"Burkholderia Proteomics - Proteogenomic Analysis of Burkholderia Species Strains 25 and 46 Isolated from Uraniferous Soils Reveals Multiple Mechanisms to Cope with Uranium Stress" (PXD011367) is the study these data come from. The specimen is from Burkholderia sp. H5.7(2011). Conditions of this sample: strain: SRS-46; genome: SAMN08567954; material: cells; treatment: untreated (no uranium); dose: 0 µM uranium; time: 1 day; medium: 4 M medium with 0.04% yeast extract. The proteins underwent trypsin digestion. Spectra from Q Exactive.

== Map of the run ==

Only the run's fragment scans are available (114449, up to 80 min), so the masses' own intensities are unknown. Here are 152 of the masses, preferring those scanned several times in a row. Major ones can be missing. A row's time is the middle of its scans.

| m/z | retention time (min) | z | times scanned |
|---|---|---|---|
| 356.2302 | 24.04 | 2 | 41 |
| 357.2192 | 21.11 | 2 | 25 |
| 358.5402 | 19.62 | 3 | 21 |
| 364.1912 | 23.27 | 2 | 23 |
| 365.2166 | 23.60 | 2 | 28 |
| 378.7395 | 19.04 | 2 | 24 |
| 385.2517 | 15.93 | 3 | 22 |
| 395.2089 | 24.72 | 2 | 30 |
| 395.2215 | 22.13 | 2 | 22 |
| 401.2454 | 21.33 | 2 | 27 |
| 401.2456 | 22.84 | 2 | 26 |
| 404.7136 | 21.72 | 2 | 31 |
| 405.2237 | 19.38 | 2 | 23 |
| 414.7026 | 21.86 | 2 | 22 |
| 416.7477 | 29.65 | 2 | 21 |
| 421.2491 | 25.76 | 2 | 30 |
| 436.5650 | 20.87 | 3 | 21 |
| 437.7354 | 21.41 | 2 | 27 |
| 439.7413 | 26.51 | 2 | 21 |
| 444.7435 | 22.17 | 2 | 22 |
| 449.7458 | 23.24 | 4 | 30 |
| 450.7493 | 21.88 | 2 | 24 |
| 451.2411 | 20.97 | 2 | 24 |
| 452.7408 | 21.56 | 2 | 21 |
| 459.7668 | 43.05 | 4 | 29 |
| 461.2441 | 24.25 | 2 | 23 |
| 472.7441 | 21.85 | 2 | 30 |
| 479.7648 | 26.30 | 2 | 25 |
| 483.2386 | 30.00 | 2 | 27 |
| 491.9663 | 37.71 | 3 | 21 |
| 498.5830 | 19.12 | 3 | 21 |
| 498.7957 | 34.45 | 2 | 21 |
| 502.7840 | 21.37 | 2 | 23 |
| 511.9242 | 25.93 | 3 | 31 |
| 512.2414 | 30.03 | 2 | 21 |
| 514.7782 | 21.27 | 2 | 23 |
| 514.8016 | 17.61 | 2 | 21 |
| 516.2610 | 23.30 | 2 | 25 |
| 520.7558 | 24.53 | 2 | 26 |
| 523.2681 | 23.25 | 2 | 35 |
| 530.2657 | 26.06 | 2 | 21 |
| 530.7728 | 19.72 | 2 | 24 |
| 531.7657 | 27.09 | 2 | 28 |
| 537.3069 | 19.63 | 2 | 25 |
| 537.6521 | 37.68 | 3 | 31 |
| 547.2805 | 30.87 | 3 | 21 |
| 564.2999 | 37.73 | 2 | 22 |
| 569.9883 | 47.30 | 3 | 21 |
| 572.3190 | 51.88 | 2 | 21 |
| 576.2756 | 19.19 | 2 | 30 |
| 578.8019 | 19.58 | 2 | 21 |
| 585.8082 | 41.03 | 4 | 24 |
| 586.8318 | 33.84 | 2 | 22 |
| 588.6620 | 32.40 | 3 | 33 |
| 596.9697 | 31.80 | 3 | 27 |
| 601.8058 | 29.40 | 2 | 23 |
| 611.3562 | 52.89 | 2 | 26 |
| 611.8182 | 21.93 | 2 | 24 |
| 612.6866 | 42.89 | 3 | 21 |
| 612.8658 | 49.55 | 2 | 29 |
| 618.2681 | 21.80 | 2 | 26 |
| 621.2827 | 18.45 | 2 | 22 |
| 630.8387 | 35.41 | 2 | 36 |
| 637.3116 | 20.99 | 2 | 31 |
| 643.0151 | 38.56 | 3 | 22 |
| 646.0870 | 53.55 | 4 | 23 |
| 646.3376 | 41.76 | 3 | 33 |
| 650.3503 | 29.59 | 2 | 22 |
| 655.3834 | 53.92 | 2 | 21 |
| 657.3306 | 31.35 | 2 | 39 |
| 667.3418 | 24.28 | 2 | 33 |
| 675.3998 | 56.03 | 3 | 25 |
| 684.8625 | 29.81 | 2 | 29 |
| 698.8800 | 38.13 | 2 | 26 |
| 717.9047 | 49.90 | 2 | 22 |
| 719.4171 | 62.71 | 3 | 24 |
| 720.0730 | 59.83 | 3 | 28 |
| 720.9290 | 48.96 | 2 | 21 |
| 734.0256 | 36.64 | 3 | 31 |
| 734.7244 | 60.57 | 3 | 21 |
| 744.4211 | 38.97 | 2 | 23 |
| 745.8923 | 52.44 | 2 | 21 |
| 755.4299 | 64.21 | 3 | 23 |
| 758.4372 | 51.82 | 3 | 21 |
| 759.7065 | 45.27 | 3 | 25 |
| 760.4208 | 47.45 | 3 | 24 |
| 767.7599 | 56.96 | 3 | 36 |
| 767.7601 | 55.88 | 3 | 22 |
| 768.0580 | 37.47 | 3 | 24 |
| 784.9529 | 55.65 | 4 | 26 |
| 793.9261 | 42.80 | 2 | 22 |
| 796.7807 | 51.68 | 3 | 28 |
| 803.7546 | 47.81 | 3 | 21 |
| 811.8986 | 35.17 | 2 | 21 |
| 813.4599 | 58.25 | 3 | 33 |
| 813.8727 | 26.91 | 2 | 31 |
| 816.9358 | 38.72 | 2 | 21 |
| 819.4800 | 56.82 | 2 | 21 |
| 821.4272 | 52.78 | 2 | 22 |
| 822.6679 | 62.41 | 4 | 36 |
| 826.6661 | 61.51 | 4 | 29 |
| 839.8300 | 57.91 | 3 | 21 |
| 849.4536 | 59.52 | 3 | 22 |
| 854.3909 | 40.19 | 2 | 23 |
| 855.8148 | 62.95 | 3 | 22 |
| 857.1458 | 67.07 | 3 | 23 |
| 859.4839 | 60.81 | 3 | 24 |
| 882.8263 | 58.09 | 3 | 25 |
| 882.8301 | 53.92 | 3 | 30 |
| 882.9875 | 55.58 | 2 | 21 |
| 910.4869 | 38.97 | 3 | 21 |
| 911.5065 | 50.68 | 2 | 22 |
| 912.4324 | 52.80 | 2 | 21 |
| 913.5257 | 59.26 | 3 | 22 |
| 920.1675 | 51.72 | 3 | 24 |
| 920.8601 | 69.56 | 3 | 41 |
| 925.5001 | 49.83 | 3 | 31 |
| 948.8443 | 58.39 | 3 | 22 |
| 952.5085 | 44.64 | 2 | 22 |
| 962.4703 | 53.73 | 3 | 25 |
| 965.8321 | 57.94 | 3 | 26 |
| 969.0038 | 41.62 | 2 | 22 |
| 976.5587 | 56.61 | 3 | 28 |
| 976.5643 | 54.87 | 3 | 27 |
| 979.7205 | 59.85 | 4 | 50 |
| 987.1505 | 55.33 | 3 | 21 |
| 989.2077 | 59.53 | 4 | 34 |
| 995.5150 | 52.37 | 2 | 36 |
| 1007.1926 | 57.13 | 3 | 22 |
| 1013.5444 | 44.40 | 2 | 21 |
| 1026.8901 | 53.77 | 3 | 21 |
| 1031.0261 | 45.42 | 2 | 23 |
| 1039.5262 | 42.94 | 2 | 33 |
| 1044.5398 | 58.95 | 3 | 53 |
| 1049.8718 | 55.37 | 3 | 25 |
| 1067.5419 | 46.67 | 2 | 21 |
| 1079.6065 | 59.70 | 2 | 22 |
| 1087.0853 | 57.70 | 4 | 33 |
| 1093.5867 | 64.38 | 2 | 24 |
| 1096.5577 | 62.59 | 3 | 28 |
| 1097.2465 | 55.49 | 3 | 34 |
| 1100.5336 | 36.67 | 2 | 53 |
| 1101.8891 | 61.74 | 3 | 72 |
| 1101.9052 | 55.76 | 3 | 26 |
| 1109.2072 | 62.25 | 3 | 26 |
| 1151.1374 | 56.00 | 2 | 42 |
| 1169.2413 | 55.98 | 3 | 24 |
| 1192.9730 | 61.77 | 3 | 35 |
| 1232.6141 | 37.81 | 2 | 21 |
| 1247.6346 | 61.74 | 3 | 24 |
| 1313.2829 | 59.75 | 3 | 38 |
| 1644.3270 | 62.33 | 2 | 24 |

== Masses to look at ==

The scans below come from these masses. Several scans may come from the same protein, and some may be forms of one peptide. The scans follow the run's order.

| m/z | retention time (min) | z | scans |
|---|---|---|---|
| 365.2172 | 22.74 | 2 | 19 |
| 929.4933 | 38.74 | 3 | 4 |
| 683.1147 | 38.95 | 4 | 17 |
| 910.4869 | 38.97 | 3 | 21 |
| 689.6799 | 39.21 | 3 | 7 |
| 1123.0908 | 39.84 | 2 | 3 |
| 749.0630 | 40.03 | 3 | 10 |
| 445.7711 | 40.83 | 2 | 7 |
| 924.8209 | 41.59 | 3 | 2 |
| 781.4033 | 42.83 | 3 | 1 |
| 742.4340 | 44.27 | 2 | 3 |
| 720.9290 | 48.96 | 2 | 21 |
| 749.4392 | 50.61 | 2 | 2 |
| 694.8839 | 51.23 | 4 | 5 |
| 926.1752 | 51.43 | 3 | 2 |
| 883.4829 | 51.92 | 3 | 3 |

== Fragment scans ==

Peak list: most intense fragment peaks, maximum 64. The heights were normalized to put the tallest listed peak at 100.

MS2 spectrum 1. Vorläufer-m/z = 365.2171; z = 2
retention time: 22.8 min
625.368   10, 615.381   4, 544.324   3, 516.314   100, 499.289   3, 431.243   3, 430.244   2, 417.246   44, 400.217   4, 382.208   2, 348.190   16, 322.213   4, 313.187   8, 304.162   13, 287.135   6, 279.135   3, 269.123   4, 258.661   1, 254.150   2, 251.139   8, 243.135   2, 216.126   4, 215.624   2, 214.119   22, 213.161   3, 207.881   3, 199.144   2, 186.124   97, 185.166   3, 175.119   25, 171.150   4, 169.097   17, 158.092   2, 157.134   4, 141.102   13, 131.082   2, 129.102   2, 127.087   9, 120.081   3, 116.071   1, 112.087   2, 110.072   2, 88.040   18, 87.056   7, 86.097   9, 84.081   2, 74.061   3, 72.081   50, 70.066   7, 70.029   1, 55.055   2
Proposed sequence: none found

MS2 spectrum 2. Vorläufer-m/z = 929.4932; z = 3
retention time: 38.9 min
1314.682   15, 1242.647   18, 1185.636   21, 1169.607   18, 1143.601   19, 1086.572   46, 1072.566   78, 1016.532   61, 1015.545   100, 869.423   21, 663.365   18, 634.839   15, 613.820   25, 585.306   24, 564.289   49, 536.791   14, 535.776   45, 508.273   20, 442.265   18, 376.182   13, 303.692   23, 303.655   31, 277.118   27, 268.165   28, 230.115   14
Proposed sequence: unassigned

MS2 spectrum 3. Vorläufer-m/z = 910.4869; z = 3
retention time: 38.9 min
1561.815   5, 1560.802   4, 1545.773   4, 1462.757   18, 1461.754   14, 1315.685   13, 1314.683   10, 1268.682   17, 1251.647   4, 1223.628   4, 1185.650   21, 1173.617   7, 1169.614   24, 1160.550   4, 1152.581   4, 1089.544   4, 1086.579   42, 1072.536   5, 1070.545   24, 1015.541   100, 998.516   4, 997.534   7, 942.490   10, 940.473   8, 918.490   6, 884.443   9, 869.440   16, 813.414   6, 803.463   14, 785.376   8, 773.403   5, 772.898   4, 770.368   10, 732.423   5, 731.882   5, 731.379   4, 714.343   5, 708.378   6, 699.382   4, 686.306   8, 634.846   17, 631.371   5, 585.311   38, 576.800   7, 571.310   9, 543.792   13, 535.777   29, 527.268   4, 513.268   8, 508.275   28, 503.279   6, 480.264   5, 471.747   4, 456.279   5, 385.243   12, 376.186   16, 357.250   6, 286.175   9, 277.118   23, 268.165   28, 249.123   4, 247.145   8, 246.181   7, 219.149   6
Proposed sequence: ATLVADKNEQVVFEVAPDATKQEVK
P(correct): 99%
Explained peaks: 219.149 = int. VF-CO; 246.181 = y2; 247.145 = int. VF; 249.123 = int. FE-CO; 268.165 = b3-H2O; 277.118 = int. FE; 286.175 = b3; 357.250 = a4; 376.186 = int. VFE; 385.243 = b4; 456.279 = b5; 471.747 = b9^2+; 503.279 = y4; 508.275 = y9^2+; 513.268 = int. PDATK; 527.268 = b10-NH3^2+; 535.777 = b10^2+; 543.792 = y10^2+; 571.310 = b6; 576.800 = b11-NH3^2+; 585.311 = b11^2+; 631.371 = y5; 634.846 = b12^2+; 699.382 = b13-H2O^2+; 708.378 = b13^2+; 731.379 = y13^2+; 731.882 = y13^2+ M+1; 732.423 = y6; 772.898 = b14^2+; 773.403 = b14^2+ M+1; 803.463 = y7; 918.490 = y8; 942.490 = b9; 997.534 = y9-H2O; 998.516 = y9-NH3; 1015.541 = y9; 1070.545 = b10; 1086.579 = y10; 1152.581 = b11-NH3; 1169.614 = b11; 1185.650 = y11; 1251.647 = b12-NH3; 1268.682 = b12; 1314.683 = y12; 1315.685 = y12 M+1; 1461.754 = y13; 1462.757 = y13 M+1

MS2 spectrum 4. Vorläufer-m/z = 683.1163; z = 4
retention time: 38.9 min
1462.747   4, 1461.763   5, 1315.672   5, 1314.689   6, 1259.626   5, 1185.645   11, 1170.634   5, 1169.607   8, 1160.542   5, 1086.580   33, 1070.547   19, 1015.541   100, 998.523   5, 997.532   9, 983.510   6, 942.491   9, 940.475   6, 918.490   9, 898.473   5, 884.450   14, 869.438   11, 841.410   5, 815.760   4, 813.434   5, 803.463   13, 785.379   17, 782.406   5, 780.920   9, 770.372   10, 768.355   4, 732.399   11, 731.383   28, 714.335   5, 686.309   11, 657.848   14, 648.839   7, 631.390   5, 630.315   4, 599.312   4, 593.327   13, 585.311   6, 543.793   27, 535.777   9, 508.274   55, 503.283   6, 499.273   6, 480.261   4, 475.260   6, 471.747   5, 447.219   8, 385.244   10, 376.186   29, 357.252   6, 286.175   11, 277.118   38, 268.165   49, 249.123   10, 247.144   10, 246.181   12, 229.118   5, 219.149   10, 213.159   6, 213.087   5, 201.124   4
Same neutral mass as scan 3, at another charge and at about the same time. Recurring here: that scan's y9, y9^2+, y10, y10^2+, y11, y12, y13 and y13^2+.
Proposed sequence: ATLVADKNEQVVFEVAPDATKQEVK
P(correct): 99%
Explained peaks: 201.124 = int. EV-CO; 213.087 = int. PD; 213.159 = int. LV; 219.149 = int. VF-CO; 229.118 = int. EV; 246.181 = y2; 247.144 = int. VF; 249.123 = int. FE-CO; 268.165 = b3-H2O; 277.118 = int. FE; 286.175 = b3; 357.252 = a4; 376.186 = int. VFE; 385.244 = b4; 471.747 = b9^2+; 499.273 = y9-H2O^2+; 503.283 = y4; 508.274 = y9^2+; 535.777 = b10^2+; 543.793 = y10^2+; 585.311 = b11^2+; 593.327 = y11^2+; 648.839 = y12-H2O^2+; 657.848 = y12^2+; 731.383 = y13^2+; 780.920 = y14^2+; 782.406 = y21^3+; 803.463 = y7; 918.490 = y8; 942.491 = b9; 997.532 = y9-H2O; 998.523 = y9-NH3; 1015.541 = y9; 1070.547 = b10; 1086.580 = y10; 1169.607 = b11; 1185.645 = y11; 1314.689 = y12; 1461.763 = y13

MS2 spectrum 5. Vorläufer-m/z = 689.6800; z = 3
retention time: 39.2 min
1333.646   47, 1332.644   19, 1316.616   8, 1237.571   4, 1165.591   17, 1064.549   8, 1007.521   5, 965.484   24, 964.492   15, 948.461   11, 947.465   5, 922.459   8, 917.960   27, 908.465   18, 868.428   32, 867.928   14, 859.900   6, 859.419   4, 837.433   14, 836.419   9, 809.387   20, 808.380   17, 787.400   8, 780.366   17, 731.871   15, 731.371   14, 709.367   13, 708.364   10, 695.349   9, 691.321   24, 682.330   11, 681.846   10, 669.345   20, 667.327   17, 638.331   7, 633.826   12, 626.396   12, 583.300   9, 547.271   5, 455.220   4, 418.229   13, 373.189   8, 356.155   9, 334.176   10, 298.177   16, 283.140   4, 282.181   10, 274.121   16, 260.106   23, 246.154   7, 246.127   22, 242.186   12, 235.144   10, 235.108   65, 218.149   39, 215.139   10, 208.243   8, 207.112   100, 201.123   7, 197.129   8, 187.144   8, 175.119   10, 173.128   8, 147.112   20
Proposed sequence: AYVC(cam)LKPGQEINFEAEAK
P(correct): 99%
Explained peaks: 147.112 = y1; 201.123 = y2-NH3; 207.112 = a2; 218.149 = y2; 235.108 = b2; 283.140 = int. PGQ; 334.176 = b3; 373.189 = int. VC(cam)L; 418.229 = y4; 547.271 = y5; 808.380 = y7; 1332.644 = y12

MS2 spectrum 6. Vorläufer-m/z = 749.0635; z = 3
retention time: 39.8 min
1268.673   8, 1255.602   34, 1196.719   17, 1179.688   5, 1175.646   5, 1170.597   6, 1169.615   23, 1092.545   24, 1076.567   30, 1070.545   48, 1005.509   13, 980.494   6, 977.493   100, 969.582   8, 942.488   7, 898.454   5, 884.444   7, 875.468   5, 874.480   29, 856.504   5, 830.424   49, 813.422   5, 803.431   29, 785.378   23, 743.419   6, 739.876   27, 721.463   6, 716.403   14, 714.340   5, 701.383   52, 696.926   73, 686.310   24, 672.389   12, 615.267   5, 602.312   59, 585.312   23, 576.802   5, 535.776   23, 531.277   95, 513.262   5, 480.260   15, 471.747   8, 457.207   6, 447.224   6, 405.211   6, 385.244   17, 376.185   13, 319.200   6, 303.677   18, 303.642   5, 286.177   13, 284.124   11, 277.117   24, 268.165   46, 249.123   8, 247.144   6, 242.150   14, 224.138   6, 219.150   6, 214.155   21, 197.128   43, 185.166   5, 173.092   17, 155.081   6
Against scan 4, the neutral mass is about 484.27 Da lighter. Recurring here: that scan's b3, b4, b9, b9^2+, b10, b10^2+, b11 and b11^2+. Shifted by that mass: that scan's y7 to 319.200 (y3 here), y9 to 531.277 (y5 here), y10 to 602.312 (y6 here), y11 to 701.383 (y7 here), y12 to 830.424 (y8 here).
Proposed sequence: ATLVADKNEQVVFEVAPDATK
P(correct): 99%
Explained peaks: 155.081 = b2-H2O; 173.092 = b2; 219.150 = int. VF-CO; 247.144 = int. VF; 249.123 = int. FE-CO; 268.165 = b3-H2O; 277.117 = int. FE; 284.124 = int. APD; 286.177 = b3; 319.200 = y3; 376.185 = int. VFE; 385.244 = b4; 447.224 = int. FEVA; 471.747 = b9^2+; 513.262 = y5-H2O; 531.277 = y5; 535.776 = b10^2+; 576.802 = b11-NH3^2+; 585.312 = b11^2+; 602.312 = y6; 701.383 = y7; 813.422 = b15-H2O^2+; 830.424 = y8; 942.488 = b9; 977.493 = y9; 980.494 = y18^2+; 1070.545 = b10; 1076.567 = y10; 1169.615 = b11; 1268.673 = b12

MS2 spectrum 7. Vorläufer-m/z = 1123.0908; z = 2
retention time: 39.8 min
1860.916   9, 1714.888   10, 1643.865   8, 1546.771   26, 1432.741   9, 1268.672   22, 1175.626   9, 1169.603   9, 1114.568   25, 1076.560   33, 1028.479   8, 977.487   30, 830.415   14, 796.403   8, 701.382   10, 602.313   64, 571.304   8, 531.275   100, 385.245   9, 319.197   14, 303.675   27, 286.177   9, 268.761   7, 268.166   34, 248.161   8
The same neutral mass as scan 6, at another charge and at about the same time. Shared peaks include that scan's b12, y3, y5, y6, y7, y8, y9 and y10.
Proposed sequence: ATLVADKNEQVVFEVAPDATK
P(correct): 99%
Explained peaks: 248.161 = y2; 268.166 = b3-H2O; 286.177 = b3; 319.197 = y3; 385.245 = b4; 531.275 = y5; 571.304 = b6; 602.313 = y6; 701.382 = y7; 830.415 = y8; 977.487 = y9; 1076.560 = y10; 1114.568 = prec-NH3^2+; 1169.603 = b11; 1175.626 = y11; 1268.672 = b12; 1432.741 = y13; 1546.771 = y14; 1643.865 = b15; 1714.888 = b16; 1860.916 = y17

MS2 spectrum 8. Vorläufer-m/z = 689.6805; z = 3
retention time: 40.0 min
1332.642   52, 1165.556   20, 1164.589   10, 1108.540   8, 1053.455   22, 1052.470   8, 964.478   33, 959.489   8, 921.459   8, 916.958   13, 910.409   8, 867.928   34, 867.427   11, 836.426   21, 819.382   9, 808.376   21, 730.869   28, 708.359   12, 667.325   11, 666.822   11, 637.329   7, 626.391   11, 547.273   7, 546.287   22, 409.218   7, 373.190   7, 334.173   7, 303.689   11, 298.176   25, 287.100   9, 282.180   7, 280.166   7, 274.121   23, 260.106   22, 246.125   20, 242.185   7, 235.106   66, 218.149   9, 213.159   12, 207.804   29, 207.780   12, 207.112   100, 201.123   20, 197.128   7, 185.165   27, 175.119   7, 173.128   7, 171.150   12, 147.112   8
Same precursor as scan 5. The peaks in common include scan 5's b2, b3, y1, y2, y5, y7 and y12.
Proposed sequence: AYVC(cam)LKPGQEINFEAEAK
P(correct): 99%
Explained peaks: 147.112 = y1; 201.123 = y2-NH3; 207.112 = a2; 218.149 = y2; 235.106 = b2; 242.185 = int. LK; 246.125 = int. C(cam)L-CO; 260.106 = int. VC(cam); 274.121 = int. C(cam)L; 334.173 = b3; 373.190 = int. VC(cam)L; 547.273 = y5; 666.822 = y12^2+; 667.325 = y12^2+ M+1; 730.869 = y13^2+; 808.376 = y7; 867.427 = y15^2+; 916.958 = y16^2+; 921.459 = y8; 1332.642 = y12

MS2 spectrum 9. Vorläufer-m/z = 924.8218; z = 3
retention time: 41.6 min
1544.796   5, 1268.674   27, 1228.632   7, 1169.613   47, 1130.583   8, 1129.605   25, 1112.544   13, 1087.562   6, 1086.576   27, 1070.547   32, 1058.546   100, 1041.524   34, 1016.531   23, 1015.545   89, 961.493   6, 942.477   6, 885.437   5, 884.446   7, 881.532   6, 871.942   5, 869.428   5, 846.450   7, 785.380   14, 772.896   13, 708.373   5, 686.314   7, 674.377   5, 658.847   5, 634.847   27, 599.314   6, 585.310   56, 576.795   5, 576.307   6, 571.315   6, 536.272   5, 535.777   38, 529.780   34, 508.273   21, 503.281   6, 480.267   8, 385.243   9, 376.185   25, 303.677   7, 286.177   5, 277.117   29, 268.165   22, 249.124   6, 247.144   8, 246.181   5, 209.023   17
Relative to scan 3, this peptide measures about 43.00 Da heavier. Shared peaks include that scan's b11, b11^2+, b12, b12^2+, b13^2+, b14^2+, y2 and y4. Moved by the same mass, divided by the ion's charge: scan 3's y5 to 674.377, y8 to 961.493, y9 to 1058.546, y9^2+ to 529.780, y10 to 1129.605.
Proposed sequence: ATLVADKNEQVVFEVAPDATK(carb)QEVK
P(correct): 90%
Explained peaks: 246.181 = y2; 247.144 = int. VF; 249.124 = int. FE-CO; 268.165 = b3-H2O; 277.117 = int. FE; 286.177 = b3; 376.185 = int. VFE; 385.243 = b4; 503.281 = y4; 529.780 = y9^2+; 535.777 = b10^2+; 571.315 = b6; 576.307 = b11-H2O^2+; 576.795 = b11-NH3^2+; 585.310 = b11^2+; 634.847 = b12^2+; 674.377 = y5; 708.373 = b13^2+; 772.896 = b14^2+; 942.477 = b9; 961.493 = y8; 1041.524 = y9-NH3; 1058.546 = y9; 1070.547 = b10; 1112.544 = y10-NH3; 1129.605 = y10; 1169.613 = b11; 1228.632 = y11; 1268.674 = b12; 1544.796 = b14

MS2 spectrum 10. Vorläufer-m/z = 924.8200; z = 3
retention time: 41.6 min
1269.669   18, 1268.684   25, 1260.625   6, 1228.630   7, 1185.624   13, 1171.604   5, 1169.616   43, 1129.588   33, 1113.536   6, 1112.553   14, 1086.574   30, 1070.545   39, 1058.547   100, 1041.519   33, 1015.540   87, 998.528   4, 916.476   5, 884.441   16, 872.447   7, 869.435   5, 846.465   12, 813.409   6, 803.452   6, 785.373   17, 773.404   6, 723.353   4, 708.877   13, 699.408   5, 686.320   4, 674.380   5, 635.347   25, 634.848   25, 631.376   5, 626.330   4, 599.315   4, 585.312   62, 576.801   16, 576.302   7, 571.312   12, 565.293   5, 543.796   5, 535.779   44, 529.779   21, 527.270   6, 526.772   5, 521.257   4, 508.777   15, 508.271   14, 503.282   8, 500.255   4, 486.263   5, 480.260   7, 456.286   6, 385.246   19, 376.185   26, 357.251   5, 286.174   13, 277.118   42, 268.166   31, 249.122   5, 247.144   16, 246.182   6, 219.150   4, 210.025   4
The same precursor as scan 9 and at about the same time. The peaks in common include that scan's b12, b12^2+, y2, y4, y5, y9, y9^2+ and y10.
Proposed sequence: ATLVADKNEQVVFEVAPDATK(carb)QEVK
P(correct): 85%
Lower-ranked matches: something unlisted, probability 15%
Explained peaks: 219.150 = int. VF-CO; 246.182 = y2; 247.144 = int. VF; 249.122 = int. FE-CO; 268.166 = b3-H2O; 277.118 = int. FE; 286.174 = b3; 357.251 = a4; 376.185 = int. VFE; 385.246 = b4; 456.286 = b5; 486.263 = y4-NH3; 503.282 = y4; 521.257 = y9-NH3^2+; 526.772 = b10-H2O^2+; 527.270 = b10-NH3^2+; 529.779 = y9^2+; 535.779 = b10^2+; 565.293 = y10^2+; 571.312 = b6; 576.302 = b11-H2O^2+; 576.801 = b11-NH3^2+; 585.312 = b11^2+; 626.330 = b12-NH3^2+; 634.848 = b12^2+; 635.347 = b12^2+ M+1; 674.380 = y5; 699.408 = b7; 846.465 = y7; 1041.519 = y9-NH3; 1058.547 = y9; 1070.545 = b10; 1112.553 = y10-NH3; 1129.588 = y10; 1169.616 = b11; 1268.684 = b12

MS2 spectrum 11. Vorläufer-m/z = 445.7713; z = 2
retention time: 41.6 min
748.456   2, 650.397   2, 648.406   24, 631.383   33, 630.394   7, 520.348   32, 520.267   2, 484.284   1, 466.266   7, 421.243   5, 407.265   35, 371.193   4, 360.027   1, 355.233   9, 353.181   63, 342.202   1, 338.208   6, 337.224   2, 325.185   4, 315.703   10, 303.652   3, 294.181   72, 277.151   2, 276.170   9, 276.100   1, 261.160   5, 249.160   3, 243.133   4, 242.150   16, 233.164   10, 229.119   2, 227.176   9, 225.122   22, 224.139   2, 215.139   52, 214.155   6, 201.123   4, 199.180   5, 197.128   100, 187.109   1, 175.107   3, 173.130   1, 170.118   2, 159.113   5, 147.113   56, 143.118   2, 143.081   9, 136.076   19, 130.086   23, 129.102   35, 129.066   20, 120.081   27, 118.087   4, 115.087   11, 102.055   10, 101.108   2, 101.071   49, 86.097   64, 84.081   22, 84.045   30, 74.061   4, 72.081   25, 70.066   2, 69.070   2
Proposed sequence: AAVELLFK
P(correct): 99%
Explained peaks: 72.081 = imm V; 84.045 = imm E-H2O; 84.081 = imm K-NH3; 86.097 = imm L/I; 101.108 = imm K; 102.055 = imm E; 115.087 = a2; 120.081 = imm F; 129.102 = y1-H2O; 130.086 = y1-NH3; 143.081 = b2; 147.113 = y1; 199.180 = int. LL-CO; 201.123 = int. VE-CO; 214.155 = a3; 215.139 = int. EL-CO; 224.139 = b3-H2O; 225.122 = int. EL-H2O; 227.176 = int. LL; 229.119 = int. VE; 233.164 = int. LF-CO; 242.150 = b3; 243.133 = int. EL; 261.160 = int. LF; 276.170 = y2-H2O; 277.151 = y2-NH3; 294.181 = y2; 342.202 = int. VEL; 353.181 = b4-H2O; 371.193 = b4; 407.265 = y3; 466.266 = b5-H2O; 520.348 = y4; 631.383 = y5-H2O; 748.456 = y6

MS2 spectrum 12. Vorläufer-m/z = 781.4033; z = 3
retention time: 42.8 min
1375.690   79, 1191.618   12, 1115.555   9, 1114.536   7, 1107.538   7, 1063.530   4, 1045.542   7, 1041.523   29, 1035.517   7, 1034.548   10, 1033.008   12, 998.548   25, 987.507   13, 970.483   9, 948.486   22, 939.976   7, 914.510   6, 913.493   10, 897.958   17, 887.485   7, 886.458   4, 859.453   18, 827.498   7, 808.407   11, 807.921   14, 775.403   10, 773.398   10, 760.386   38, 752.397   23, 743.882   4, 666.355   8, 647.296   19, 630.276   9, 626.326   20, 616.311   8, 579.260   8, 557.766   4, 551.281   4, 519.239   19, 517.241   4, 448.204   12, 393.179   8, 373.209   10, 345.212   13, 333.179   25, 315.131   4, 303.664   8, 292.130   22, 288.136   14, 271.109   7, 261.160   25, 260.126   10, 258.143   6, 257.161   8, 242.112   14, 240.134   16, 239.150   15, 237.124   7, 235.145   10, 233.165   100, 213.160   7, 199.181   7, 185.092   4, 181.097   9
Proposed sequence: FIWTYQKPYQQVLQADGEK
P(correct): 99%
Explained peaks: 213.160 = int. VL; 233.165 = a2; 257.161 = int. QK; 258.143 = y2-H2O; 260.126 = y5^2+; 261.160 = b2; 288.136 = int. WT; 292.130 = int. YQ; 315.131 = int. QAD; 333.179 = y3; 393.179 = int. TYQ; 448.204 = y4; 517.241 = int. PYQQ; 519.239 = y5; 579.260 = int. WTYQ; 616.311 = int. PYQQV; 630.276 = y6-NH3; 647.296 = y6; 743.882 = y13-NH3^2+; 752.397 = y13^2+; 760.386 = y7; 775.403 = prec-H2O^3+; 807.921 = y14-NH3^2+; 859.453 = y8; 897.958 = y15^2+; 939.976 = y16-NH3^2+; 948.486 = y16^2+; 970.483 = y9-NH3; 987.507 = y9; 1033.008 = y17-NH3^2+; 1041.523 = y17^2+; 1375.690 = y12

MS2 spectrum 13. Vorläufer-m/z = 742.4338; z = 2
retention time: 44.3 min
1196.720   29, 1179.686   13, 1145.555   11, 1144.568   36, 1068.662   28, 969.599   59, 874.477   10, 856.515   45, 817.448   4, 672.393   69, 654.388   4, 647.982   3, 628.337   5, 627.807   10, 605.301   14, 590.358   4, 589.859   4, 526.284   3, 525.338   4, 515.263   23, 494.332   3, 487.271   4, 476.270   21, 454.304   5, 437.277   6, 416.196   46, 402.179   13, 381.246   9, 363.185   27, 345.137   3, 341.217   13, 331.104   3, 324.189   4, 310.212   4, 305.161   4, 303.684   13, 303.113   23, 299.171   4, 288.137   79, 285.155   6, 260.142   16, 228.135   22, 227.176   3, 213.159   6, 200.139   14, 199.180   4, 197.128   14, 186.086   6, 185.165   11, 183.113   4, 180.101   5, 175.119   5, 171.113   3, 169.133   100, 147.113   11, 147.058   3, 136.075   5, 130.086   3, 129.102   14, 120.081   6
Proposed sequence: (carb)-LMQVLLAPVISEK
P(correct): 85%
Lower-ranked matches: something unlisted, probability 15%
Explained peaks: 129.102 = a1; 130.086 = y1-NH3; 147.113 = y1; 169.133 = int. PV-CO; 185.165 = int. VL-CO; 197.128 = int. PV; 199.180 = int. LL-CO; 200.139 = int. QV-CO; 213.159 = int. VL; 227.176 = int. LL; 228.135 = int. QV; 260.142 = a2; 288.137 = b2; 310.212 = int. PVI; 341.217 = int. QVL; 363.185 = y3; 381.246 = int. LAPV; 416.196 = b3; 454.304 = int. QVLL; 476.270 = y4; 487.271 = a4; 515.263 = b4; 526.284 = int. PVISE; 589.859 = y11-H2O^2+; 590.358 = y11-NH3^2+; 654.388 = y6-H2O; 672.393 = y6; 856.515 = y8; 969.599 = y9; 1068.662 = y10; 1179.686 = y11-NH3; 1196.720 = y11

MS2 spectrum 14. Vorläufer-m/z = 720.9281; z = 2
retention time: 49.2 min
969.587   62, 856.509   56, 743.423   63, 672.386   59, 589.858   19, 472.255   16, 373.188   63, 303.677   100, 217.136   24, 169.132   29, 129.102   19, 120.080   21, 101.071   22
Against scan 13, this peptide measures about 43.01 Da lighter. Recurring here: that scan's y6, y8 and y9. Moved by the same mass: that scan's b3 to 373.188, b4 to 472.255.
Proposed sequence: LMQVLLAPVISEK
P(correct): 90%
Explained peaks: 101.071 = imm Q; 129.102 = y1-H2O; 217.136 = a2; 373.188 = b3; 472.255 = b4; 589.858 = y11-H2O^2+; 672.386 = y6; 743.423 = y7; 856.509 = y8; 969.587 = y9

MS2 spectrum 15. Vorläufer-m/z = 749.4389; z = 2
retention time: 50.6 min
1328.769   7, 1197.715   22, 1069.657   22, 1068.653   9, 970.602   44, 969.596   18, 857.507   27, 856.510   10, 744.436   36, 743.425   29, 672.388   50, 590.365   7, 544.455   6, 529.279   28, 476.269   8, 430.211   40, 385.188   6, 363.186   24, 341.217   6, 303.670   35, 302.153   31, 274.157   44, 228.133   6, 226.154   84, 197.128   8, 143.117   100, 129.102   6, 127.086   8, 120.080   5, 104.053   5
Compared with scan 14, the neutral mass is about 57.02 Da heavier. The peaks in common include scan 14's y6, y7, y8 and y9. Shifted by that mass: that scan's b3 to 430.211, b4 to 529.279.
Proposed sequence: (cam)-LMQVLLAPVISEK
P(correct): 65%
Lower-ranked matches: LM(cam)QVLLAPVISEK, probability 10%; something unlisted, probability 25%
The doubt is over which residue is modified.
Explained peaks for the leading candidate: 104.053 = imm M; 129.102 = y1-H2O; 143.117 = a1; 197.128 = int. PV; 228.133 = int. QV; 274.157 = a2; 302.153 = b2; 341.217 = int. QVL; 363.186 = y3; 430.211 = b3; 476.269 = y4; 529.279 = b4; 672.388 = y6; 743.425 = y7; 856.510 = y8; 969.596 = y9; 1068.653 = y10

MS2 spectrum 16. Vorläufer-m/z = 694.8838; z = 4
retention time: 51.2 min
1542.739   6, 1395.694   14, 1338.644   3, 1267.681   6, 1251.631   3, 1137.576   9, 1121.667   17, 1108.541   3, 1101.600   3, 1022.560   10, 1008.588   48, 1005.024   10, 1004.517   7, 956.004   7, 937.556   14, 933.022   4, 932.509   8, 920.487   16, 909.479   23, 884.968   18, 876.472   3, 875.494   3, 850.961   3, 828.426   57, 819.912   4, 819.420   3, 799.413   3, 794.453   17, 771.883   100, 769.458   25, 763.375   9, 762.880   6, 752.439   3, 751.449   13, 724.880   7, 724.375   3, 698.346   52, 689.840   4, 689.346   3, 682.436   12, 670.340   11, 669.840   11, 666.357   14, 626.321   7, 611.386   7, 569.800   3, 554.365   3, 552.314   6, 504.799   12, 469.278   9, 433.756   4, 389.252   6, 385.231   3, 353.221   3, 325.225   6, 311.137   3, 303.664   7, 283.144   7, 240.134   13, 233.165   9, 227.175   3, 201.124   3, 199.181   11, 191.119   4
Proposed sequence: KLAGALGASPAAILFGSNDLDKNYTLR
P(correct): 99%
Explained peaks: 199.181 = int. IL-CO; 227.175 = int. IL; 240.134 = int. PAA; 353.221 = b4-NH3; 385.231 = b9^2+; 389.252 = y3; 433.756 = b10^2+; 469.278 = b11^2+; 504.799 = b12^2+; 552.314 = y4; 554.365 = b6; 611.386 = b7; 626.321 = y10^2+; 666.357 = y5; 669.840 = y11^2+; 670.340 = y11^2+ M+1; 682.436 = b8; 689.346 = y12-H2O^2+; 689.840 = y12-NH3^2+; 698.346 = y12^2+; 751.449 = b9-H2O; 752.439 = b9-NH3; 762.880 = y13-H2O^2+; 763.375 = y13-NH3^2+; 769.458 = b9; 771.883 = y13^2+; 794.453 = y6; 819.420 = y14-H2O^2+; 819.912 = y14-NH3^2+; 828.426 = y14^2+; 884.968 = y15^2+; 909.479 = y7; 920.487 = y16^2+; 937.556 = b11; 956.004 = y17^2+; 1004.517 = y18^2+; 1005.024 = y18^2+ M+1; 1008.588 = b12; 1022.560 = y8; 1121.667 = b13; 1137.576 = y9; 1251.631 = y10; 1338.644 = y11; 1395.694 = y12; 1542.739 = y13

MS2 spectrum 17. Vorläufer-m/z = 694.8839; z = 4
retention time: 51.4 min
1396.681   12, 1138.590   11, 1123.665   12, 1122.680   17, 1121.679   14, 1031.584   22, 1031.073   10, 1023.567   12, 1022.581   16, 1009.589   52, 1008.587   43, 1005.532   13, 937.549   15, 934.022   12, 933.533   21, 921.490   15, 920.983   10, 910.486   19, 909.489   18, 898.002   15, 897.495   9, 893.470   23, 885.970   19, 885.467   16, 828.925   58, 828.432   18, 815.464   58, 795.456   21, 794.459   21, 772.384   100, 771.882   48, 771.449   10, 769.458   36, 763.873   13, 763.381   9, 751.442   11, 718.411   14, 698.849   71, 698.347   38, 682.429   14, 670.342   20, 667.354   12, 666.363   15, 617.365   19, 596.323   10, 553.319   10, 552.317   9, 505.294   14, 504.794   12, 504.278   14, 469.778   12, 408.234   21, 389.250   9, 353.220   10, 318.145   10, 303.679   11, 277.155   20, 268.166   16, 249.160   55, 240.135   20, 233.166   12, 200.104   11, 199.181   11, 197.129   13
The same precursor as scan 16 and at about the same time. Shared peaks include that scan's y4, y5, y6, y7, y8, y12^2+, y13^2+ and y14^2+.
Proposed sequence: KLAGALGASPAAILFGSNDLDKNYTLR
P(correct): 99%
Explained peaks: 200.104 = int. AGA; 240.135 = int. PAA; 353.220 = b4-NH3; 389.250 = y3; 504.794 = b12^2+; 505.294 = b12^2+ M+1; 552.317 = y4; 666.363 = y5; 682.429 = b8; 698.347 = y12^2+; 751.442 = b9-H2O; 763.381 = y13-NH3^2+; 769.458 = b9; 771.882 = y13^2+; 794.459 = y6; 795.456 = y6 M+1; 828.432 = y14^2+; 909.489 = y7; 910.486 = y7 M+1; 937.549 = b11; 1005.532 = y8-NH3; 1008.587 = b12; 1009.589 = b12 M+1; 1022.581 = y8; 1121.679 = b13; 1122.680 = b13 M+1

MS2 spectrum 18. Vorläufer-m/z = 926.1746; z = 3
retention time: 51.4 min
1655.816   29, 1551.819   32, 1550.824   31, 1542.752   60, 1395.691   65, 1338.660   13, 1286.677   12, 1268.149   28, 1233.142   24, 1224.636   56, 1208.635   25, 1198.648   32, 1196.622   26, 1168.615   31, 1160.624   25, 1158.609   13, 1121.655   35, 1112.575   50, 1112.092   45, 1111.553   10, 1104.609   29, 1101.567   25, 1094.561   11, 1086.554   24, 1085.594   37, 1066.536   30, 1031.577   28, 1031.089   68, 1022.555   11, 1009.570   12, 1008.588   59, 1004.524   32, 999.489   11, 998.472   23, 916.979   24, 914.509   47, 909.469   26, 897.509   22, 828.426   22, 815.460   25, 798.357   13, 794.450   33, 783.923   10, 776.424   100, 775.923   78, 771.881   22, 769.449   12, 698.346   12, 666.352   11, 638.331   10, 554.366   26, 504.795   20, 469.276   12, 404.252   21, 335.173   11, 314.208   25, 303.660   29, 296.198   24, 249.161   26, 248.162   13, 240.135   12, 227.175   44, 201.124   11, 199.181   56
Same neutral mass as scan 16, at another charge and at about the same time. Recurring here: that scan's y8, y11, y12, y12^2+, y13, y13^2+, y14^2+ and y18^2+.
Proposed sequence: KLAGALGASPAAILFGSNDLDKNYTLR
P(correct): 99%
Explained peaks: 240.135 = int. PAA; 296.198 = b3-NH3; 469.276 = b11^2+; 504.795 = b12^2+; 554.366 = b6; 666.352 = y5; 698.346 = y12^2+; 769.449 = b9; 771.881 = y13^2+; 794.450 = y6; 828.426 = y14^2+; 909.469 = y7; 1004.524 = y18^2+; 1008.588 = b12; 1022.555 = y8; 1112.092 = y21^2+; 1121.655 = b13; 1168.615 = y22^2+; 1268.149 = y25^2+; 1338.660 = y11; 1395.691 = y12; 1542.752 = y13; 1655.816 = y14

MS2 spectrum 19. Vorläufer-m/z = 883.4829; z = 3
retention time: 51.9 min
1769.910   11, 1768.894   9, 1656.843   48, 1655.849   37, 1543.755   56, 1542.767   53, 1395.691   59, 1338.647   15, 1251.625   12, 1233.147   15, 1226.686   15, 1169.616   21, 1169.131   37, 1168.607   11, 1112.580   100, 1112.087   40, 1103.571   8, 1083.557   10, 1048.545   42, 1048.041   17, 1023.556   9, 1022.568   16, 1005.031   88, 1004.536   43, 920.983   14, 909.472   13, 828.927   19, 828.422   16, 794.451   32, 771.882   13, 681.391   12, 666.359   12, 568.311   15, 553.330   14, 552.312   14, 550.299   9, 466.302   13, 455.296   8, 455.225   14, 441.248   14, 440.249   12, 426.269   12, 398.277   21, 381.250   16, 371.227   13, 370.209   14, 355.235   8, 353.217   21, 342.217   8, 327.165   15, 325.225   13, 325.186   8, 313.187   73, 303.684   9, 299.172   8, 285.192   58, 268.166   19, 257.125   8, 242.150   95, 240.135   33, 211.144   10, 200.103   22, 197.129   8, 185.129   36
Against scan 18, this peptide measures about 128.08 Da lighter. Shared peaks include that scan's y12, y13, y13^2+, y14, y14^2+, y18^2+, y21^2+ and y22^2+.
Proposed sequence: LAGALGASPAAILFGSNDLDKNYTLR
P(correct): 90%
Explained peaks: 185.129 = b2; 200.103 = int. AGA; 240.135 = int. PAA; 242.150 = b3; 285.192 = a4; 299.172 = int. GALG; 313.187 = b4; 327.165 = int. ASPA; 353.217 = int. PAAI; 398.277 = a5; 426.269 = b5; 466.302 = int. PAAIL; 552.312 = y4; 666.359 = y5; 771.882 = y13^2+; 794.451 = y6; 828.422 = y14^2+; 828.927 = y14^2+ M+1; 909.472 = y7; 1004.536 = y18^2+; 1005.031 = y18^2+ M+1; 1022.568 = y8; 1048.041 = y19^2+; 1048.545 = y19^2+ M+1; 1083.557 = y20^2+; 1103.571 = y21-NH3^2+; 1112.087 = y21^2+; 1112.580 = y21^2+ M+1; 1168.607 = y22^2+; 1251.625 = y10; 1338.647 = y11; 1395.691 = y12; 1542.767 = y13; 1655.849 = y14; 1656.843 = y14 M+1; 1768.894 = y15; 1769.910 = y15 M+1

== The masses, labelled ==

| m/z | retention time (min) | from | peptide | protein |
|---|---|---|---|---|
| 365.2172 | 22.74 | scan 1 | unassigned | - |
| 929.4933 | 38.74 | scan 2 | unassigned | - |
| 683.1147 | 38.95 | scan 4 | ATLVADKNEQVVFEVAPDATKQEVK | rplW |
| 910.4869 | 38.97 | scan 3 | ATLVADKNEQVVFEVAPDATKQEVK | rplW |
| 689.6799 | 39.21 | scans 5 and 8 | AYVC(cam)LKPGQEINFEAEAK | rplW |
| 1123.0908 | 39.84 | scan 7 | ATLVADKNEQVVFEVAPDATK | rplW |
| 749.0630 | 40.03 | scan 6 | ATLVADKNEQVVFEVAPDATK | rplW |
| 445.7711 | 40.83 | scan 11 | AAVELLFK | rplW |
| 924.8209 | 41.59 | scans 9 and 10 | ATLVADKNEQVVFEVAPDATK(carb)QEVK | rplW |
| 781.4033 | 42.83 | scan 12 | FIWTYQKPYQQVLQADGEK | a variant or close relative of lolA |
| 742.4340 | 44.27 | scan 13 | (carb)-LMQVLLAPVISEK | rplW |
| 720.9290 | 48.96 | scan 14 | LMQVLLAPVISEK | rplW |
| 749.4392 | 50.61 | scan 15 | (cam)-LMQVLLAPVISEK (uncertain) | rplW, if the peptide is right |
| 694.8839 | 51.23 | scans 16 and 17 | KLAGALGASPAAILFGSNDLDKNYTLR | lolA |
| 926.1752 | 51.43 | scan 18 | KLAGALGASPAAILFGSNDLDKNYTLR | lolA |
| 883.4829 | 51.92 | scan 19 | LAGALGASPAAILFGSNDLDKNYTLR | lolA |

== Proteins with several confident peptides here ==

- Scans 3, 4, 5, 6, 7, 8, 9, 10, 11, 13 and 14: 5 peptides of Large ribosomal subunit protein uL23 (rplW, A0A081V0Y4, Burkholderia cepacia). These scans cover residues 11-56 and 87-104 of its 104 residues. Scan 15 may belong here too.
- Scans 12, 16, 17, 18 and 19: 3 peptides of Outer-membrane lipoprotein carrier protein (lolA, A0AA40REZ4, Burkholderia ubonensis) or of its close relatives.